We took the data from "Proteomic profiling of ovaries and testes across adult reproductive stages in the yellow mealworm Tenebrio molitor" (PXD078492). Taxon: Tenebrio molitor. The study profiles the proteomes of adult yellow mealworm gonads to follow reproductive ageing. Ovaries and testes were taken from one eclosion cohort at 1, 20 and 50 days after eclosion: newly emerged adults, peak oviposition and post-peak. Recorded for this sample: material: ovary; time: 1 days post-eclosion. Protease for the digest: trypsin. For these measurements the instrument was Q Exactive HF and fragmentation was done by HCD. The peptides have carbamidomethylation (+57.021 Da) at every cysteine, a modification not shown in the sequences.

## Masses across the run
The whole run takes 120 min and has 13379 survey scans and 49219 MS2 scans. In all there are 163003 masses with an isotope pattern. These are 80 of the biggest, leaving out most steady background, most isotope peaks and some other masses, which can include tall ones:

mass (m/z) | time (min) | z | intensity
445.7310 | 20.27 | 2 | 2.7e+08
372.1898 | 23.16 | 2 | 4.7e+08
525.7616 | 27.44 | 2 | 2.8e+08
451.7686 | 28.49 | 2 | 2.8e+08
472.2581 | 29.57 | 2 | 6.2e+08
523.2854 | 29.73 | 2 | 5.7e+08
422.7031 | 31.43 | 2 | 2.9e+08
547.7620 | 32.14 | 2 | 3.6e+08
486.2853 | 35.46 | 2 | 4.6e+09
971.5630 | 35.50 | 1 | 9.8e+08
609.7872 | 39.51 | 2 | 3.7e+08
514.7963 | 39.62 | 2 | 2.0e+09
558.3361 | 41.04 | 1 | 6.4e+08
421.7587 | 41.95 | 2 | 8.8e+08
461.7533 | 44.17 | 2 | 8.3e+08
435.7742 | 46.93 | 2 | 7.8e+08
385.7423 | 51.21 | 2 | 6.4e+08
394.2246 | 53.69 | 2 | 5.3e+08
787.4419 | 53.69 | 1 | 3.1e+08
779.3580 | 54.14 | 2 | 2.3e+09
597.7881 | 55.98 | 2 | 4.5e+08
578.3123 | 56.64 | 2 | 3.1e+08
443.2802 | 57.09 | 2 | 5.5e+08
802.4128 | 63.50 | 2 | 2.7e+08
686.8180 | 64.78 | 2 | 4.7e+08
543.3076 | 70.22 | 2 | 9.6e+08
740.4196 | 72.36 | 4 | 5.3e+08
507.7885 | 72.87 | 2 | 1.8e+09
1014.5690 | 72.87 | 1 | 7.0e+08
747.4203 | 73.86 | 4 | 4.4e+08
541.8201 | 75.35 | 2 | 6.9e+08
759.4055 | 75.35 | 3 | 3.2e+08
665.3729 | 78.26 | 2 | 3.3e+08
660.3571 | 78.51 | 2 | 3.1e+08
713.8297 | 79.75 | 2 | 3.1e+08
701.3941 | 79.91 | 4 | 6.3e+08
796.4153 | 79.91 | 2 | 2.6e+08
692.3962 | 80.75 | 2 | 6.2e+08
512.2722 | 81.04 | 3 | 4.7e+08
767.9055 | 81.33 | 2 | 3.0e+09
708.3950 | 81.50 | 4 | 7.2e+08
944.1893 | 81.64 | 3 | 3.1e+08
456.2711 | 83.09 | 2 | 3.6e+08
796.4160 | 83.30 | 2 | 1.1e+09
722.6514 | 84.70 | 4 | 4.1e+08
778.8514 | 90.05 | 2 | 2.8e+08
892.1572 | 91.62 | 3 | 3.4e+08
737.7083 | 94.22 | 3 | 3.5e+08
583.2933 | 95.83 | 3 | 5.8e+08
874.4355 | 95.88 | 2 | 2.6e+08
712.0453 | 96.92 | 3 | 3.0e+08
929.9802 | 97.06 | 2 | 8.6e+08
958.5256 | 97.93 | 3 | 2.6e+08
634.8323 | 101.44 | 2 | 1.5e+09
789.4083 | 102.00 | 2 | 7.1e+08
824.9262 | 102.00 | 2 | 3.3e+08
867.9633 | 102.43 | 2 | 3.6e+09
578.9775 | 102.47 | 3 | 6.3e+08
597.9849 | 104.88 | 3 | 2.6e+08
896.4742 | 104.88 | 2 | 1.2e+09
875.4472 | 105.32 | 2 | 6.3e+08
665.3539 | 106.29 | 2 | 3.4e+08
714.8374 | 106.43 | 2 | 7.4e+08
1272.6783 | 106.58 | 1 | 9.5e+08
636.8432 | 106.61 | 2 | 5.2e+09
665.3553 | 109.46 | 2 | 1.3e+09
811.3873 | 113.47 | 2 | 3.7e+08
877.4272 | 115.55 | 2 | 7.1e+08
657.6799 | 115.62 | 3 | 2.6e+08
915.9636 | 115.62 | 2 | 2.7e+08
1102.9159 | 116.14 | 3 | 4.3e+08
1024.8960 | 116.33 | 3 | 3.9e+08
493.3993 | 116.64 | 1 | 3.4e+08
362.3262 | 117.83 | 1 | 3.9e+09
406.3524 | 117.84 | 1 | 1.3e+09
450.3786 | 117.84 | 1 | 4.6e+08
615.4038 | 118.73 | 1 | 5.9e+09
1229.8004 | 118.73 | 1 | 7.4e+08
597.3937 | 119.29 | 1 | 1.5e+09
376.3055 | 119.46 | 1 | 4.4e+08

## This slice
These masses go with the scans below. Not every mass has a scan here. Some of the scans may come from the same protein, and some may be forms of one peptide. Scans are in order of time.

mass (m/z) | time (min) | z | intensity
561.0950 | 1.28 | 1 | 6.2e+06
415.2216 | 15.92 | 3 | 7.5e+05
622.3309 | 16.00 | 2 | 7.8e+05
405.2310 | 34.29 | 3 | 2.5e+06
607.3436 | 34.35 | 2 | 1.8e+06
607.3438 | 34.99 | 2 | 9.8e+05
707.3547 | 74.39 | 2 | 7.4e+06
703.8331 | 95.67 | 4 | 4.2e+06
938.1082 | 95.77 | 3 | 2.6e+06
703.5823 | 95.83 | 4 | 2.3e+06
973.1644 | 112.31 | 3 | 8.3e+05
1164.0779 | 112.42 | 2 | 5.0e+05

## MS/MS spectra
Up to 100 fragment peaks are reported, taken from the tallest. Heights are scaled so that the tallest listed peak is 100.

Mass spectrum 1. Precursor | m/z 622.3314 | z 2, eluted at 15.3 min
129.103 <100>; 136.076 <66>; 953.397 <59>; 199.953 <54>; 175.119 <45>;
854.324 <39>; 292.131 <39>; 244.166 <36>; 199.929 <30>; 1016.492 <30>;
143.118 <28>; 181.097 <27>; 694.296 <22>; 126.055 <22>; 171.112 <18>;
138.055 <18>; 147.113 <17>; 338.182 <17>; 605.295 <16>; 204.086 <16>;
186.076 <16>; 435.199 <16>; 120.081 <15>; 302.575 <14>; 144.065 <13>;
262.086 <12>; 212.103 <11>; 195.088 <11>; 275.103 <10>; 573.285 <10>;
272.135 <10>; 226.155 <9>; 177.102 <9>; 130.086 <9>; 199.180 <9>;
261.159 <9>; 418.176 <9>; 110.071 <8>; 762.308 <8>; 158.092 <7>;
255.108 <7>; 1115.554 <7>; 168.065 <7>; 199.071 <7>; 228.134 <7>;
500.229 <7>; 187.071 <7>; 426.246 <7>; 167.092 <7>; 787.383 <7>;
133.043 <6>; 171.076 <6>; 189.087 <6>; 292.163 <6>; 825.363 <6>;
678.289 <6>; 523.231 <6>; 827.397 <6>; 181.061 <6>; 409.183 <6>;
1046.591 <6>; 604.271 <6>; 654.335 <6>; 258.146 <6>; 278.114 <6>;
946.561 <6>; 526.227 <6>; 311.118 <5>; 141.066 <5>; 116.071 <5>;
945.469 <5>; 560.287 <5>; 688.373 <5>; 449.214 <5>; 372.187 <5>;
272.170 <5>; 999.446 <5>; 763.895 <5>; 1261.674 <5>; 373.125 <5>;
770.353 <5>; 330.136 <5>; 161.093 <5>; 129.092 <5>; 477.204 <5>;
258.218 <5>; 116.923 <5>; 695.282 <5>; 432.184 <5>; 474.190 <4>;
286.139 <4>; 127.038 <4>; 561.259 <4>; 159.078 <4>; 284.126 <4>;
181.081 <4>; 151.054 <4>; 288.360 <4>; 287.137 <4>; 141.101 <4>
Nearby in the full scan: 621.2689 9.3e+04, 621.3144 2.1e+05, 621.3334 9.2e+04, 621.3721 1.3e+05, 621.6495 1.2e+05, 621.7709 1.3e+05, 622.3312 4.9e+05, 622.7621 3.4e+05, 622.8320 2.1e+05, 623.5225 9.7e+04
Identified fragments: y1 +K (147.113), y2 +P (244.166), y5 +EAE (573.285), y7 +VD (787.383), y10 +ASA (1016.492), y11 +V (1115.554), y1-H2O (129.103), y1-NH3 (130.086), y2-H2O (226.155), y7-NH3 (770.353), y10-NH3++ (500.229)
Match: KVASAVDEAEPK (confidence 0.90)
From: Tetratricopeptide SHNi-TPR domain-containing protein (GEV33_011727, A0A8J6H3D8)

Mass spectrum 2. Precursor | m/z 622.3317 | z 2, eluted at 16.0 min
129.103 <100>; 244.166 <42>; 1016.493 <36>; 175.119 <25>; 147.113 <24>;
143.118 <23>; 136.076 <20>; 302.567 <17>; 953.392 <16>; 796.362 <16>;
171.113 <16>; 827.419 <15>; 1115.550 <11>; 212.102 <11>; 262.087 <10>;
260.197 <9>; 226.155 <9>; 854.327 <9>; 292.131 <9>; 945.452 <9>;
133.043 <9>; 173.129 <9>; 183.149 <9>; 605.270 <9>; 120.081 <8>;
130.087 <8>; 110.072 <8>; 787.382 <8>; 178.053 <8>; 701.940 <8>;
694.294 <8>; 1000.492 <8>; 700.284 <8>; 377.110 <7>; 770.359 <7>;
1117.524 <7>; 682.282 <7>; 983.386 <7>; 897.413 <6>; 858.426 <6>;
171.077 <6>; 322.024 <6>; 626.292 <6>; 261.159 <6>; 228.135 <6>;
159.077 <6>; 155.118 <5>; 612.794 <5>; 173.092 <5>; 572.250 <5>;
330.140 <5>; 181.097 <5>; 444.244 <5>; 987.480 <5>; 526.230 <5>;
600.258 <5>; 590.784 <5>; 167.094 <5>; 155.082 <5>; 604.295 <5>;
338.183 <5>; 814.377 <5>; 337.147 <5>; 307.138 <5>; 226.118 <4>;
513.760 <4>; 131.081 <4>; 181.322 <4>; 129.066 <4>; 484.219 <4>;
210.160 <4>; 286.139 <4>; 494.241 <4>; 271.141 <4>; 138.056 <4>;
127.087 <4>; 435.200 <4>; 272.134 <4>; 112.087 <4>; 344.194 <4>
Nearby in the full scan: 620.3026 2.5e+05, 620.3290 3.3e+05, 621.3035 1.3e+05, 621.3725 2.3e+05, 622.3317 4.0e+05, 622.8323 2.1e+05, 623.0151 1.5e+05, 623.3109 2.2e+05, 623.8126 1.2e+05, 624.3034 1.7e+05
Same precursor as scan 1. Shared peaks include scan 1's y1, y2, y7, y10 and y11.
Identified fragments: y1 +K (147.113), y2 +P (244.166), y4 +AE (444.244), y7 +VDE (787.382), y8 +A (858.426), y9 +S (945.452), y10 +A (1016.493), y11 +V (1115.550), b10 (1000.492), y1-H2O (129.103), y1-NH3 (130.087), y2-H2O (226.155), y7-NH3 (770.359), b2-H2O (210.160), internal-AVD (286.139)
Match: KVASAVDEAEPK (confidence 0.99)
From: Tetratricopeptide SHNi-TPR domain-containing protein (GEV33_011727, A0A8J6H3D8)

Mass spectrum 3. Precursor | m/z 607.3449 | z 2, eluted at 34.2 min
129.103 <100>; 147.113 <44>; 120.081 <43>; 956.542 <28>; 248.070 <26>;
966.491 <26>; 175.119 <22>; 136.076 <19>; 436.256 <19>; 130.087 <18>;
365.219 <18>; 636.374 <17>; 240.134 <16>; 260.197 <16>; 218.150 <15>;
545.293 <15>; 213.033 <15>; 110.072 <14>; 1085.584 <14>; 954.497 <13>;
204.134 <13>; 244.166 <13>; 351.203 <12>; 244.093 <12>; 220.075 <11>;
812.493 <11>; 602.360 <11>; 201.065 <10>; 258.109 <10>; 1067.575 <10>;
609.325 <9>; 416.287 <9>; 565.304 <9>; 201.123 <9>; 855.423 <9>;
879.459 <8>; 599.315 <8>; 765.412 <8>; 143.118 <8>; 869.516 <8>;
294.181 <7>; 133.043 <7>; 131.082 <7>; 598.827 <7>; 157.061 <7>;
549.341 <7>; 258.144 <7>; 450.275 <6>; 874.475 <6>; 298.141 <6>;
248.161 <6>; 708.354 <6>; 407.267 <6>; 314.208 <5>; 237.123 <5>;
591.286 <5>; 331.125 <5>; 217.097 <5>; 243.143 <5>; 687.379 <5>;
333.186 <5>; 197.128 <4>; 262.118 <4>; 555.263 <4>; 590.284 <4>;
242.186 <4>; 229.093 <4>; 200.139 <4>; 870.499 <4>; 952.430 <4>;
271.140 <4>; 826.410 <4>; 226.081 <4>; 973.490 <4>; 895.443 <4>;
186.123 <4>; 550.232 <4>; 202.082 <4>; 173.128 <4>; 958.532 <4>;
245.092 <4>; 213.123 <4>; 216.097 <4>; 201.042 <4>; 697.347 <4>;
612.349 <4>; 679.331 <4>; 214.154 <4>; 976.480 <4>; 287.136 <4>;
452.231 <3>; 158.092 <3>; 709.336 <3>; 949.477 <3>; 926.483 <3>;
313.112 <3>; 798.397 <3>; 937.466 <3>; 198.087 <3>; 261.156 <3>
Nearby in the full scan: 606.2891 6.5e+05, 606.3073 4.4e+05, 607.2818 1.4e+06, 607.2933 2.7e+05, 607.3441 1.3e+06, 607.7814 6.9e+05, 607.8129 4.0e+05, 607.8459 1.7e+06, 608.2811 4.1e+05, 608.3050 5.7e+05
Identified fragments: y1 +K (147.113), y2 +L (260.197), y4 +GV (416.287), y8 (812.493), y9 +G (869.516), y10 +S (956.542), y11 +E (1085.584), b2 +KE (258.144), b8 (798.397), b9 +G (855.423), b10 +V (954.497), b11 +L (1067.575), y1-H2O (129.103), y1-NH3 (130.087), y2-H2O (242.186), b2-H2O (240.134), b10-NH3 (937.466), p-NH3++ (598.827), internal-GEG-H2O (226.081), internal-GEG (244.093)
Match: KESGPLGEGVLK (confidence 0.99)
From: Tetratricopeptide SHNi-TPR domain-containing protein (GEV33_011727, A0A8J6H3D8)

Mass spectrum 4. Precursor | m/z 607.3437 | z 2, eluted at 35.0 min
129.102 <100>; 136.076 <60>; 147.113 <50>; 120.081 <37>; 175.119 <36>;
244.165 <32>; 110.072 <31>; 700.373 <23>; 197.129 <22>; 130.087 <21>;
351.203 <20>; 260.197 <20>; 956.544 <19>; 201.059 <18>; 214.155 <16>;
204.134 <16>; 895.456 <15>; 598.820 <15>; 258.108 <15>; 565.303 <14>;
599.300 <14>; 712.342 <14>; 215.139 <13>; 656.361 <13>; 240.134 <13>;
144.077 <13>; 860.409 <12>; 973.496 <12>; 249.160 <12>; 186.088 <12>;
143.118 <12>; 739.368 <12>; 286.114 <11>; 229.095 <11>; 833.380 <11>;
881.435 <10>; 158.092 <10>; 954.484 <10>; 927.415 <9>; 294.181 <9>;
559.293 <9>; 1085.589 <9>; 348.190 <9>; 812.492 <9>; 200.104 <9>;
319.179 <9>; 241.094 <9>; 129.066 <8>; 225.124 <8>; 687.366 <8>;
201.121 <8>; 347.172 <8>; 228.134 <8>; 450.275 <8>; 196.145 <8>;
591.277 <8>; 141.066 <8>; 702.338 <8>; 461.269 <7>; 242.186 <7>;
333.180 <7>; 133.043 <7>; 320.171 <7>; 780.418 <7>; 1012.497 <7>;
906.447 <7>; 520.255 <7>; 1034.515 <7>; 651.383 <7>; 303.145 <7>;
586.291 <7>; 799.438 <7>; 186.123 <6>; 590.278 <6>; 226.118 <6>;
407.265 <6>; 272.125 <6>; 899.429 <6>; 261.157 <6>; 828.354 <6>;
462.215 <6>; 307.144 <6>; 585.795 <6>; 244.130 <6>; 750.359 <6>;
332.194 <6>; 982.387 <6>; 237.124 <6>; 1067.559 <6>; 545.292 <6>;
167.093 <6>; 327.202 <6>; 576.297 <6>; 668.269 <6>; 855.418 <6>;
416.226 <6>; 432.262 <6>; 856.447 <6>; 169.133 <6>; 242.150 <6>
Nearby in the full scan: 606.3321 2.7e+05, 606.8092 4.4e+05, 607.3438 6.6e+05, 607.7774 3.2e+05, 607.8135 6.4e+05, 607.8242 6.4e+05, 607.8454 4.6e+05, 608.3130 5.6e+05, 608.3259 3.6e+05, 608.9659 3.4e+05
Same precursor as scan 3. Recurring here: scan 3's b9, b10, b11, y1, y2, y8, y10 and y11.
Identified fragments: y1 +K (147.113), y2 +L (260.197), y8 (812.492), y10 +SG (956.544), y11 +E (1085.589), b9 (855.418), b10 +V (954.484), b11 +L (1067.559), y1-H2O (129.102), y1-NH3 (130.087), y2-H2O (242.186), b2-H2O (240.134), p-NH3++ (598.820)
Match: KESGPLGEGVLK (confidence 0.90)
From: Tetratricopeptide SHNi-TPR domain-containing protein (GEV33_011727, A0A8J6H3D8)

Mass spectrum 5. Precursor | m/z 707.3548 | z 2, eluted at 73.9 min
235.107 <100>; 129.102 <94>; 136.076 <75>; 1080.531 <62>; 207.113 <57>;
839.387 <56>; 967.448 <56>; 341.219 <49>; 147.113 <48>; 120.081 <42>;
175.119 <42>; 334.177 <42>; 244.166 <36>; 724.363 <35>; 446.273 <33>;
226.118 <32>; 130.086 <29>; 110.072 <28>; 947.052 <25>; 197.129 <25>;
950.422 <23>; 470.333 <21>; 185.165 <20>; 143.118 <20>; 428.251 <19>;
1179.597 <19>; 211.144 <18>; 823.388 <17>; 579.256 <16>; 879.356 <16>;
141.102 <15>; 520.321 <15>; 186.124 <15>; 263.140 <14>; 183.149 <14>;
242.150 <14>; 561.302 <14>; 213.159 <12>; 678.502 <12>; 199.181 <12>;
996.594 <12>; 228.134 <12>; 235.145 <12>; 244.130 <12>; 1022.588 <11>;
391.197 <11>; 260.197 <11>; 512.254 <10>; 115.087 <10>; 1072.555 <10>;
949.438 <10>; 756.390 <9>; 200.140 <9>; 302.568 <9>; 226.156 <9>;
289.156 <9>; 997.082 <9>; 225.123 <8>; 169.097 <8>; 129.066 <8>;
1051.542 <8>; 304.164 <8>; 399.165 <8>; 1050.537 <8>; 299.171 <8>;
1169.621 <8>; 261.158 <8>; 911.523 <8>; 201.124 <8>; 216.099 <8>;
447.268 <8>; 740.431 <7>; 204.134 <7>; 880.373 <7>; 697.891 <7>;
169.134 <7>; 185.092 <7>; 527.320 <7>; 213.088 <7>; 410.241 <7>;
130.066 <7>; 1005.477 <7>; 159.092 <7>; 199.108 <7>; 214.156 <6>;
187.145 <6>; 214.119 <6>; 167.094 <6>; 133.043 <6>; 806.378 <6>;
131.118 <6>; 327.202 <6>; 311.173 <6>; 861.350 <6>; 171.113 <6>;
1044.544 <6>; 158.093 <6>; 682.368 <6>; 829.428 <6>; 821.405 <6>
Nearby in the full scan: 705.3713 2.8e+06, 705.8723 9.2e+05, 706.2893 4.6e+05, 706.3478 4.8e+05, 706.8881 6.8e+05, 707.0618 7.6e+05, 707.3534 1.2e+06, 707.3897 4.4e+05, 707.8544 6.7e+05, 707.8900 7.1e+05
Identified fragments: y1 +R (175.119), y4 +TAV (446.273), y5 +D (561.302), y6 +Y (724.363), y7 +D (839.387), y8 +Q (967.448), y9 +L (1080.531), y10 +V (1179.597), b2 +AY (235.107), b3 +V (334.177), y1-NH3 (158.093), y8-H2O (949.438), b8-H2O (950.422), a2 (207.113), internal-VLQ (341.219), imm. Y (136.076)
Match: AYVLQDYDTAVR (confidence 0.99)
From: Tetratricopeptide SHNi-TPR domain-containing protein (GEV33_011727, A0A8J6H3D8)

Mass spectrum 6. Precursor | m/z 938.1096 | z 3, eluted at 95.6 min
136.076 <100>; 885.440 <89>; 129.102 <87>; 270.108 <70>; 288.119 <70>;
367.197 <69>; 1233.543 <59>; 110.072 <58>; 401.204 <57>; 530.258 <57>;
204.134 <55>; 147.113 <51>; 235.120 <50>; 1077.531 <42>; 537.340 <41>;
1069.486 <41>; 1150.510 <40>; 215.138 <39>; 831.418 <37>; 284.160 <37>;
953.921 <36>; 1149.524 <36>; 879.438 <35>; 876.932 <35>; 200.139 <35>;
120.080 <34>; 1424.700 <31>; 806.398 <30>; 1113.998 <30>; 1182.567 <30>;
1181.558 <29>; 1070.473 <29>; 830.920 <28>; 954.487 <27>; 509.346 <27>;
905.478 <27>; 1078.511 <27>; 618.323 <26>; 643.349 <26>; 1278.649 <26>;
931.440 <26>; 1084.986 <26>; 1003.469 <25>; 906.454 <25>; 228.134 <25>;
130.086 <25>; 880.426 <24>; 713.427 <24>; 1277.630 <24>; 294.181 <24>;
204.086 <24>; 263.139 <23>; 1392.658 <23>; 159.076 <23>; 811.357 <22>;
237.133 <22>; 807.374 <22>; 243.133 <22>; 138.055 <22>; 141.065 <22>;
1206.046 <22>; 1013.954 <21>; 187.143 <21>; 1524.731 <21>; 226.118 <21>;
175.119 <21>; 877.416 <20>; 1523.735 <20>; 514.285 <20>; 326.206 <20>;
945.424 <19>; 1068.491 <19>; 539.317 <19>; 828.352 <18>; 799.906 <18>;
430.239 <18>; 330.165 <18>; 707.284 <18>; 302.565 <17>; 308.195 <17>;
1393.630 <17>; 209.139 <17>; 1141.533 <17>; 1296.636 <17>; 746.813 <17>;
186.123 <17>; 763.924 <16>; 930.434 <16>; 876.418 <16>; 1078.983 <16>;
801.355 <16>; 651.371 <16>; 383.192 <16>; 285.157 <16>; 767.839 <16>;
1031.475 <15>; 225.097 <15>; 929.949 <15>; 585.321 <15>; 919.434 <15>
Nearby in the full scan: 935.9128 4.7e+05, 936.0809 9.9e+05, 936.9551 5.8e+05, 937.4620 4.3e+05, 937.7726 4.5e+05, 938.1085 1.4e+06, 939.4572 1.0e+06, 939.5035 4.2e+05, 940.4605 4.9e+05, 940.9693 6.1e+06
Identified fragments: y1 +K (147.113), y2 +G (204.134), y3 +Y (367.197), y4 +Y (530.258), y5 +L (643.349), y6 +Y (806.398), y7 +V (905.478), y9 +GD (1077.531), y11 +SL (1277.630), y12 +D (1392.658), y17++ (945.424), y18++ +H (1013.954), y20++ +AE (1113.998), y21++ +A (1149.524), y22++ +L (1206.046), b2 +AS (159.076), b3 +E (288.119), b4 +L (401.204), b5 +L (514.285), b6 +A (585.321), b12 (1181.558), b15++ +THD (767.839), b16++ +S (811.357), b19++ +LGD (953.921), b20++ +V (1003.469), b21++ +Y (1084.986), b22++ +L (1141.533), y1-H2O (129.102), y1-NH3 (130.086), y2-H2O (186.123), y14-NH3++ (807.374), y19-H2O++ (1069.486), b2-H2O (141.065), b3-H2O (270.108), b4-H2O (383.192), internal-EL-CO (215.138), internal-EL (243.133), internal-VY (263.139), internal-SEL (330.165), imm. H (110.072), imm. Y (136.076), b12 isotope (1182.567)
Match: ASELLAAEHGSDTHDSLGDVYLYYGK selected as M+1 (confidence 0.99)
From: Tetratricopeptide SHNi-TPR domain-containing protein (GEV33_011727, A0A8J6H3D8)

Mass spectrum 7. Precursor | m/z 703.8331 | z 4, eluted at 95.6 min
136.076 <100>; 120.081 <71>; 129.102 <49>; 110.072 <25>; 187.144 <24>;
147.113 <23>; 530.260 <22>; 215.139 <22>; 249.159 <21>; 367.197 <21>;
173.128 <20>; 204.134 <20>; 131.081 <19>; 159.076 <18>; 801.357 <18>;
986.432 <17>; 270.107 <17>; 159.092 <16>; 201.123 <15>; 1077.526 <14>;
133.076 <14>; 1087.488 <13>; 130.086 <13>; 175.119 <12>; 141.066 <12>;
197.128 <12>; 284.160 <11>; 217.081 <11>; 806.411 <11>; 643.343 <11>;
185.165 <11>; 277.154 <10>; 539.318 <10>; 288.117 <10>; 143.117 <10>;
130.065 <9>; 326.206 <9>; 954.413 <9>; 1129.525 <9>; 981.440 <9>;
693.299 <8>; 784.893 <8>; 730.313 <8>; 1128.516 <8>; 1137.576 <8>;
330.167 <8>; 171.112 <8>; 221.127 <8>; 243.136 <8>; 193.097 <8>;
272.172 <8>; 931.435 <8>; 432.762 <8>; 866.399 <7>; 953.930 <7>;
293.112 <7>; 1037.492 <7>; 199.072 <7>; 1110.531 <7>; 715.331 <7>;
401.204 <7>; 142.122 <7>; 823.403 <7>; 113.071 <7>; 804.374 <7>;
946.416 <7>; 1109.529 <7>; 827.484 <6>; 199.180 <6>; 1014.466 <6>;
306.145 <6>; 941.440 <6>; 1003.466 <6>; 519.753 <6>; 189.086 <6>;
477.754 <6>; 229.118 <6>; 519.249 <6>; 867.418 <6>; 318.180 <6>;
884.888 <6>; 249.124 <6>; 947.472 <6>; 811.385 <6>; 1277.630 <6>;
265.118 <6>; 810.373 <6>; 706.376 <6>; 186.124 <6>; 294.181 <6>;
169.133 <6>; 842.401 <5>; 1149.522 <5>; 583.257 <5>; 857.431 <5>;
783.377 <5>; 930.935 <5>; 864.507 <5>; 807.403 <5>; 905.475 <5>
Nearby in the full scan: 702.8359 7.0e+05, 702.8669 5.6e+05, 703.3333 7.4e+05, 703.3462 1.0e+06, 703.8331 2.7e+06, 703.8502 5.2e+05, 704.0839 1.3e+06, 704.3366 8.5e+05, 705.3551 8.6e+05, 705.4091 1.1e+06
Identified fragments: y1 +K (147.113), y2 +G (204.134), y3 +Y (367.197), y4 +Y (530.260), y5 +L (643.343), y6 +Y (806.411), y7 +V (905.475), y9 +GD (1077.526), y11 +SL (1277.630), y21++ (1149.522), y22+++ +L (804.374), b2 +AS (159.076), b3 +E (288.117), b4 +L (401.204), b19++ (953.930), b20++ +V (1003.466), y1-H2O (129.102), y1-NH3 (130.086), y2-H2O (186.124), b2-H2O (141.066), b3-H2O (270.107), a2 (131.081), internal-SEL (330.167), imm. H (110.072), imm. Y (136.076)
Match: ASELLAAEHGSDTHDSLGDVYLYYGK selected as M+1 (confidence 0.99)
From: Tetratricopeptide SHNi-TPR domain-containing protein (GEV33_011727, A0A8J6H3D8)

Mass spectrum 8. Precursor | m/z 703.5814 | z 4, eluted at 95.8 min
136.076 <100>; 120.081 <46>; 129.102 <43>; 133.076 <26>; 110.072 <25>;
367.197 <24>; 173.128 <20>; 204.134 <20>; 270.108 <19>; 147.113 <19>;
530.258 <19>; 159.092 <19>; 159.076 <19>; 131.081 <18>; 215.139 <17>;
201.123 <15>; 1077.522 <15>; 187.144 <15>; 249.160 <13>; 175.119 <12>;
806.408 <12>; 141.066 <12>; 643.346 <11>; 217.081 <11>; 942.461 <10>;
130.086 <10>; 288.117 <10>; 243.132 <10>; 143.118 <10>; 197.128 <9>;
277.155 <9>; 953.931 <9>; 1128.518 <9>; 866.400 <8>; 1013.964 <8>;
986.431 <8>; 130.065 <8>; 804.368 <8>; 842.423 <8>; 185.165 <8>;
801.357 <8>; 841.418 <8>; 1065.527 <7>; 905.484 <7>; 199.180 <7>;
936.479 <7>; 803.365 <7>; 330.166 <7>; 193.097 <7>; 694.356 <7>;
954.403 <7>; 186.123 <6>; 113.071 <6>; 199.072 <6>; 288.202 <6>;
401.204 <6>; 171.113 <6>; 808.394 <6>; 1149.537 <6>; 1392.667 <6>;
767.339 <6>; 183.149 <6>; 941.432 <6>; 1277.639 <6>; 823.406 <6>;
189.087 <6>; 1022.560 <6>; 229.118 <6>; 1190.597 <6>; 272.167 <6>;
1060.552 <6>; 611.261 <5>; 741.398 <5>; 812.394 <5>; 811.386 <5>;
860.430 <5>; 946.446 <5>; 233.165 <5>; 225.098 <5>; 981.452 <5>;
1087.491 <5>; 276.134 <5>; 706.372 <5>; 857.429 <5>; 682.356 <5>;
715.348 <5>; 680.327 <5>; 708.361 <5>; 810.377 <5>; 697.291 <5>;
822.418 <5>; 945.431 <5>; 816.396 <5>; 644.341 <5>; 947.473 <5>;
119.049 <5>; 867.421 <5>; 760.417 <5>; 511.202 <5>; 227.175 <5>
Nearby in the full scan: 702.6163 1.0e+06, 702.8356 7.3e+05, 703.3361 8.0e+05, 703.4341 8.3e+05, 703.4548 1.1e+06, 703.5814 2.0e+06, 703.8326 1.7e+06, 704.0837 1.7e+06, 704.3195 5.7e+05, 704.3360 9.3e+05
Identified fragments: y1 +K (147.113), y2 +G (204.134), y3 +Y (367.197), y4 +Y (530.258), y5 +L (643.346), y6 +Y (806.408), y7 +V (905.484), y9 +GD (1077.522), y10 +L (1190.597), y11 +S (1277.639), y12 +D (1392.667), y17++ (945.431), y18++ +H (1013.964), y21++ +AAE (1149.537), y22+++ +L (804.368), b2 +AS (159.076), b3 +E (288.117), b4 +L (401.204), b19++ (953.931), y1-H2O (129.102), y1-NH3 (130.086), y2-H2O (186.123), b2-H2O (141.066), b3-H2O (270.108), a2 (131.081), internal-SEL (330.166), imm. H (110.072), imm. Y (136.076)
Match: ASELLAAEHGSDTHDSLGDVYLYYGK (confidence 0.99)
From: Tetratricopeptide SHNi-TPR domain-containing protein (GEV33_011727, A0A8J6H3D8)

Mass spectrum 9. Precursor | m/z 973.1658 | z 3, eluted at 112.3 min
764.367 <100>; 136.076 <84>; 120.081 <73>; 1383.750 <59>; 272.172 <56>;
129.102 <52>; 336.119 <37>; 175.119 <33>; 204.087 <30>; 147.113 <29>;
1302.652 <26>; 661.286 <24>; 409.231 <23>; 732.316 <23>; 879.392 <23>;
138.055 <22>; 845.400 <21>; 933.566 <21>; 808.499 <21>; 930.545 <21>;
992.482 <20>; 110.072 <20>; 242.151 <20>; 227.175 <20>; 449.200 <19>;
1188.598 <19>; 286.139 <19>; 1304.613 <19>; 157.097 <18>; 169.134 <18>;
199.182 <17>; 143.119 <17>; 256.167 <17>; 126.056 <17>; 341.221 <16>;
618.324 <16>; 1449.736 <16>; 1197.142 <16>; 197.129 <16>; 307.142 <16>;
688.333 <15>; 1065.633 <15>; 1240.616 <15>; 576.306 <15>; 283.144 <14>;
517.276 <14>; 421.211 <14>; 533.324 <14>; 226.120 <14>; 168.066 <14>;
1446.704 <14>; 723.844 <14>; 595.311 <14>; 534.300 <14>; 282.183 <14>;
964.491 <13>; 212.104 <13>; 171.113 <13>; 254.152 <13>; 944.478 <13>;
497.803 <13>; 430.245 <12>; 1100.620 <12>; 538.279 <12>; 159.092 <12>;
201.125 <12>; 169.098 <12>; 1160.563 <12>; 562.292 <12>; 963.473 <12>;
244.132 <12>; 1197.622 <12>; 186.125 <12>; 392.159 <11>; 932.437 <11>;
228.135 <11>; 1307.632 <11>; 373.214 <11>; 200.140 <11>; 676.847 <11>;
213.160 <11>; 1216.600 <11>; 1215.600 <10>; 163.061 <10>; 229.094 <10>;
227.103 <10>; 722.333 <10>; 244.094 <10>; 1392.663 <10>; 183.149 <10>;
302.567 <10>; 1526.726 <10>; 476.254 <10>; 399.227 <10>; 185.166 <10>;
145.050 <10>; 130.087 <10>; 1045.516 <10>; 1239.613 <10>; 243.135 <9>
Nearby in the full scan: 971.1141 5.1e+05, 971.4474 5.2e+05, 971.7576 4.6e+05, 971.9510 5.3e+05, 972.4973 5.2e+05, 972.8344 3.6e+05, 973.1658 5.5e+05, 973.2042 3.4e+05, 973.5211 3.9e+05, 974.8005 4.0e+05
Identified fragments: y1 +R (175.119), y3 +PH (409.231), y4 +E (538.279), y6 +PE (764.367), y7 +D (879.392), y8 +L (992.482), y10 +PV (1188.598), y12 +GG (1302.652), y13 +F (1449.736), b2 +LL (227.175), b12 (1239.613), y26-NH3++ (1392.663), a2 (199.182), internal-GGP (212.104), internal-IGG (228.135), internal-GGN (229.094), internal-GPV (254.152), internal-DIG (286.139), internal-NLL (341.221), imm. H (110.072), imm. F (120.081), b12 isotope (1240.616)
Match: LLANNQEDIGGNLLFGGPVLDPEEPHR selected as M+3 (confidence 0.90)
From: GNBP1 (GNBP1, B1B5K2)

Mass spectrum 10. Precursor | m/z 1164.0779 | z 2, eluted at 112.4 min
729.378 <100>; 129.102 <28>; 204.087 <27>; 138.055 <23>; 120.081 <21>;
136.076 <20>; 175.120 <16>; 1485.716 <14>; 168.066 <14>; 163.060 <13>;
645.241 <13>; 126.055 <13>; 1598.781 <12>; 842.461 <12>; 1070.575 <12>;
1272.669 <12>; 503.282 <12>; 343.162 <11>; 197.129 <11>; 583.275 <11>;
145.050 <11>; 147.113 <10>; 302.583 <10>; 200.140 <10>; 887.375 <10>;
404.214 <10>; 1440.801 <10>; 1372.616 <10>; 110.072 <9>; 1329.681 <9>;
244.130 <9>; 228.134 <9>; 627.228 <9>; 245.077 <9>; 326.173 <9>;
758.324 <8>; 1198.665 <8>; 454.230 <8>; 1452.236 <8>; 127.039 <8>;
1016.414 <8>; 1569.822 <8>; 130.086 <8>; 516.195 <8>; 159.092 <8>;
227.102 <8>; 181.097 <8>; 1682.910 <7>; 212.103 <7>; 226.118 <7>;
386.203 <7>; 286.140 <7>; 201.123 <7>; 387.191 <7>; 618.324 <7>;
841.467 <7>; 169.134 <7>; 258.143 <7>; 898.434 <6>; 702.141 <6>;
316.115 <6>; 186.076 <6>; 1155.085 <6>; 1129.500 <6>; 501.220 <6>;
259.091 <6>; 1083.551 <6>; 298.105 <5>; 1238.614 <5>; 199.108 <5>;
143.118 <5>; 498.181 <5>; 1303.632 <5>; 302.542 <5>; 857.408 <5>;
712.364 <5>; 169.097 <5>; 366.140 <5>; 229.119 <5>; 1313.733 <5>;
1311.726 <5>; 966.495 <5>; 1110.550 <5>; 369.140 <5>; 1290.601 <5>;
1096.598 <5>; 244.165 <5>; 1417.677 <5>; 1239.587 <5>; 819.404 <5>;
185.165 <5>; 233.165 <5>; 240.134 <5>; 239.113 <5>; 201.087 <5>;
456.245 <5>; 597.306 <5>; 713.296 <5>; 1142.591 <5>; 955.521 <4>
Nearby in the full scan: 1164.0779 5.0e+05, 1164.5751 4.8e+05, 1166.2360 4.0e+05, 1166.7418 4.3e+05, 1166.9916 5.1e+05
Identified fragments: y1 +K (147.113), y3 +QE (404.214), y4 +V (503.282), y6 +PE (729.378), y7 +I (842.461), y9 +DL (1070.575), y10 +K (1198.665), y12 +EL (1440.801), y13 +E (1569.822), y14 +I (1682.910), b2 +EA (201.087), b3 +D (316.115), b5 +AE (516.195), b6 +E (645.241), b7 +I (758.324), b8 +E (887.375), b9 +E (1016.414), b10 +L (1129.500), b12 +KD (1372.616), b13 +L (1485.716), b14 +I (1598.781), y1-H2O (129.102), y1-NH3 (130.086), y2-H2O (258.143), y3-H2O (386.203), y3-NH3 (387.191), y6-NH3 (712.364), b3-H2O (298.105), b4-H2O (369.140), b5-H2O (498.181), b6-H2O (627.228), b11-H2O (1239.587), p-H2O++ (1155.085), internal-PEV (326.173), internal-PEVQ (454.230), internal-EEIE (501.220), internal-PEVQE (583.275)
Match: EADAEEIEELKDLIPEVQEK (confidence 0.99)
From: Tetratricopeptide SHNi-TPR domain-containing protein (GEV33_011727, A0A8J6H3D8)

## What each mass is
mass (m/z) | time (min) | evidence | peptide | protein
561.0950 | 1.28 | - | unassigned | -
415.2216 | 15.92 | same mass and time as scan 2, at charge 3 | KVASAVDEAEPK | Tetratricopeptide SHNi-TPR domain-containing protein (A0A8J6H3D8)
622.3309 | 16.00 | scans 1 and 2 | KVASAVDEAEPK | Tetratricopeptide SHNi-TPR domain-containing protein (A0A8J6H3D8)
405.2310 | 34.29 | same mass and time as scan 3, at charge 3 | KESGPLGEGVLK | Tetratricopeptide SHNi-TPR domain-containing protein (A0A8J6H3D8)
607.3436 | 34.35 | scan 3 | KESGPLGEGVLK | Tetratricopeptide SHNi-TPR domain-containing protein (A0A8J6H3D8)
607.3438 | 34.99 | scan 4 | KESGPLGEGVLK | Tetratricopeptide SHNi-TPR domain-containing protein (A0A8J6H3D8)
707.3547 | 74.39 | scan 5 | AYVLQDYDTAVR | Tetratricopeptide SHNi-TPR domain-containing protein (A0A8J6H3D8)
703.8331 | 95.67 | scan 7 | ASELLAAEHGSDTHDSLGDVYLYYGK selected as M+1 | Tetratricopeptide SHNi-TPR domain-containing protein (A0A8J6H3D8)
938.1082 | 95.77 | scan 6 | ASELLAAEHGSDTHDSLGDVYLYYGK selected as M+1 | Tetratricopeptide SHNi-TPR domain-containing protein (A0A8J6H3D8)
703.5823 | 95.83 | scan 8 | ASELLAAEHGSDTHDSLGDVYLYYGK | Tetratricopeptide SHNi-TPR domain-containing protein (A0A8J6H3D8)
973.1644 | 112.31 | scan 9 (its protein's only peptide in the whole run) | LLANNQEDIGGNLLFGGPVLDPEEPHR selected as M+3 | GNBP1 (rests on one peptide)
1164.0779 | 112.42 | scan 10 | EADAEEIEELKDLIPEVQEK | Tetratricopeptide SHNi-TPR domain-containing protein (A0A8J6H3D8)

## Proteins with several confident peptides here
- Scans 1, 2, 3, 4, 5, 6, 7, 8 and 10: 5 peptides of Tetratricopeptide SHNi-TPR domain-containing protein (GEV33_011727, A0A8J6H3D8). These scans cover residues 23-34, 39-64, 72-83, 264-283 and 297-308 of its 837 residues.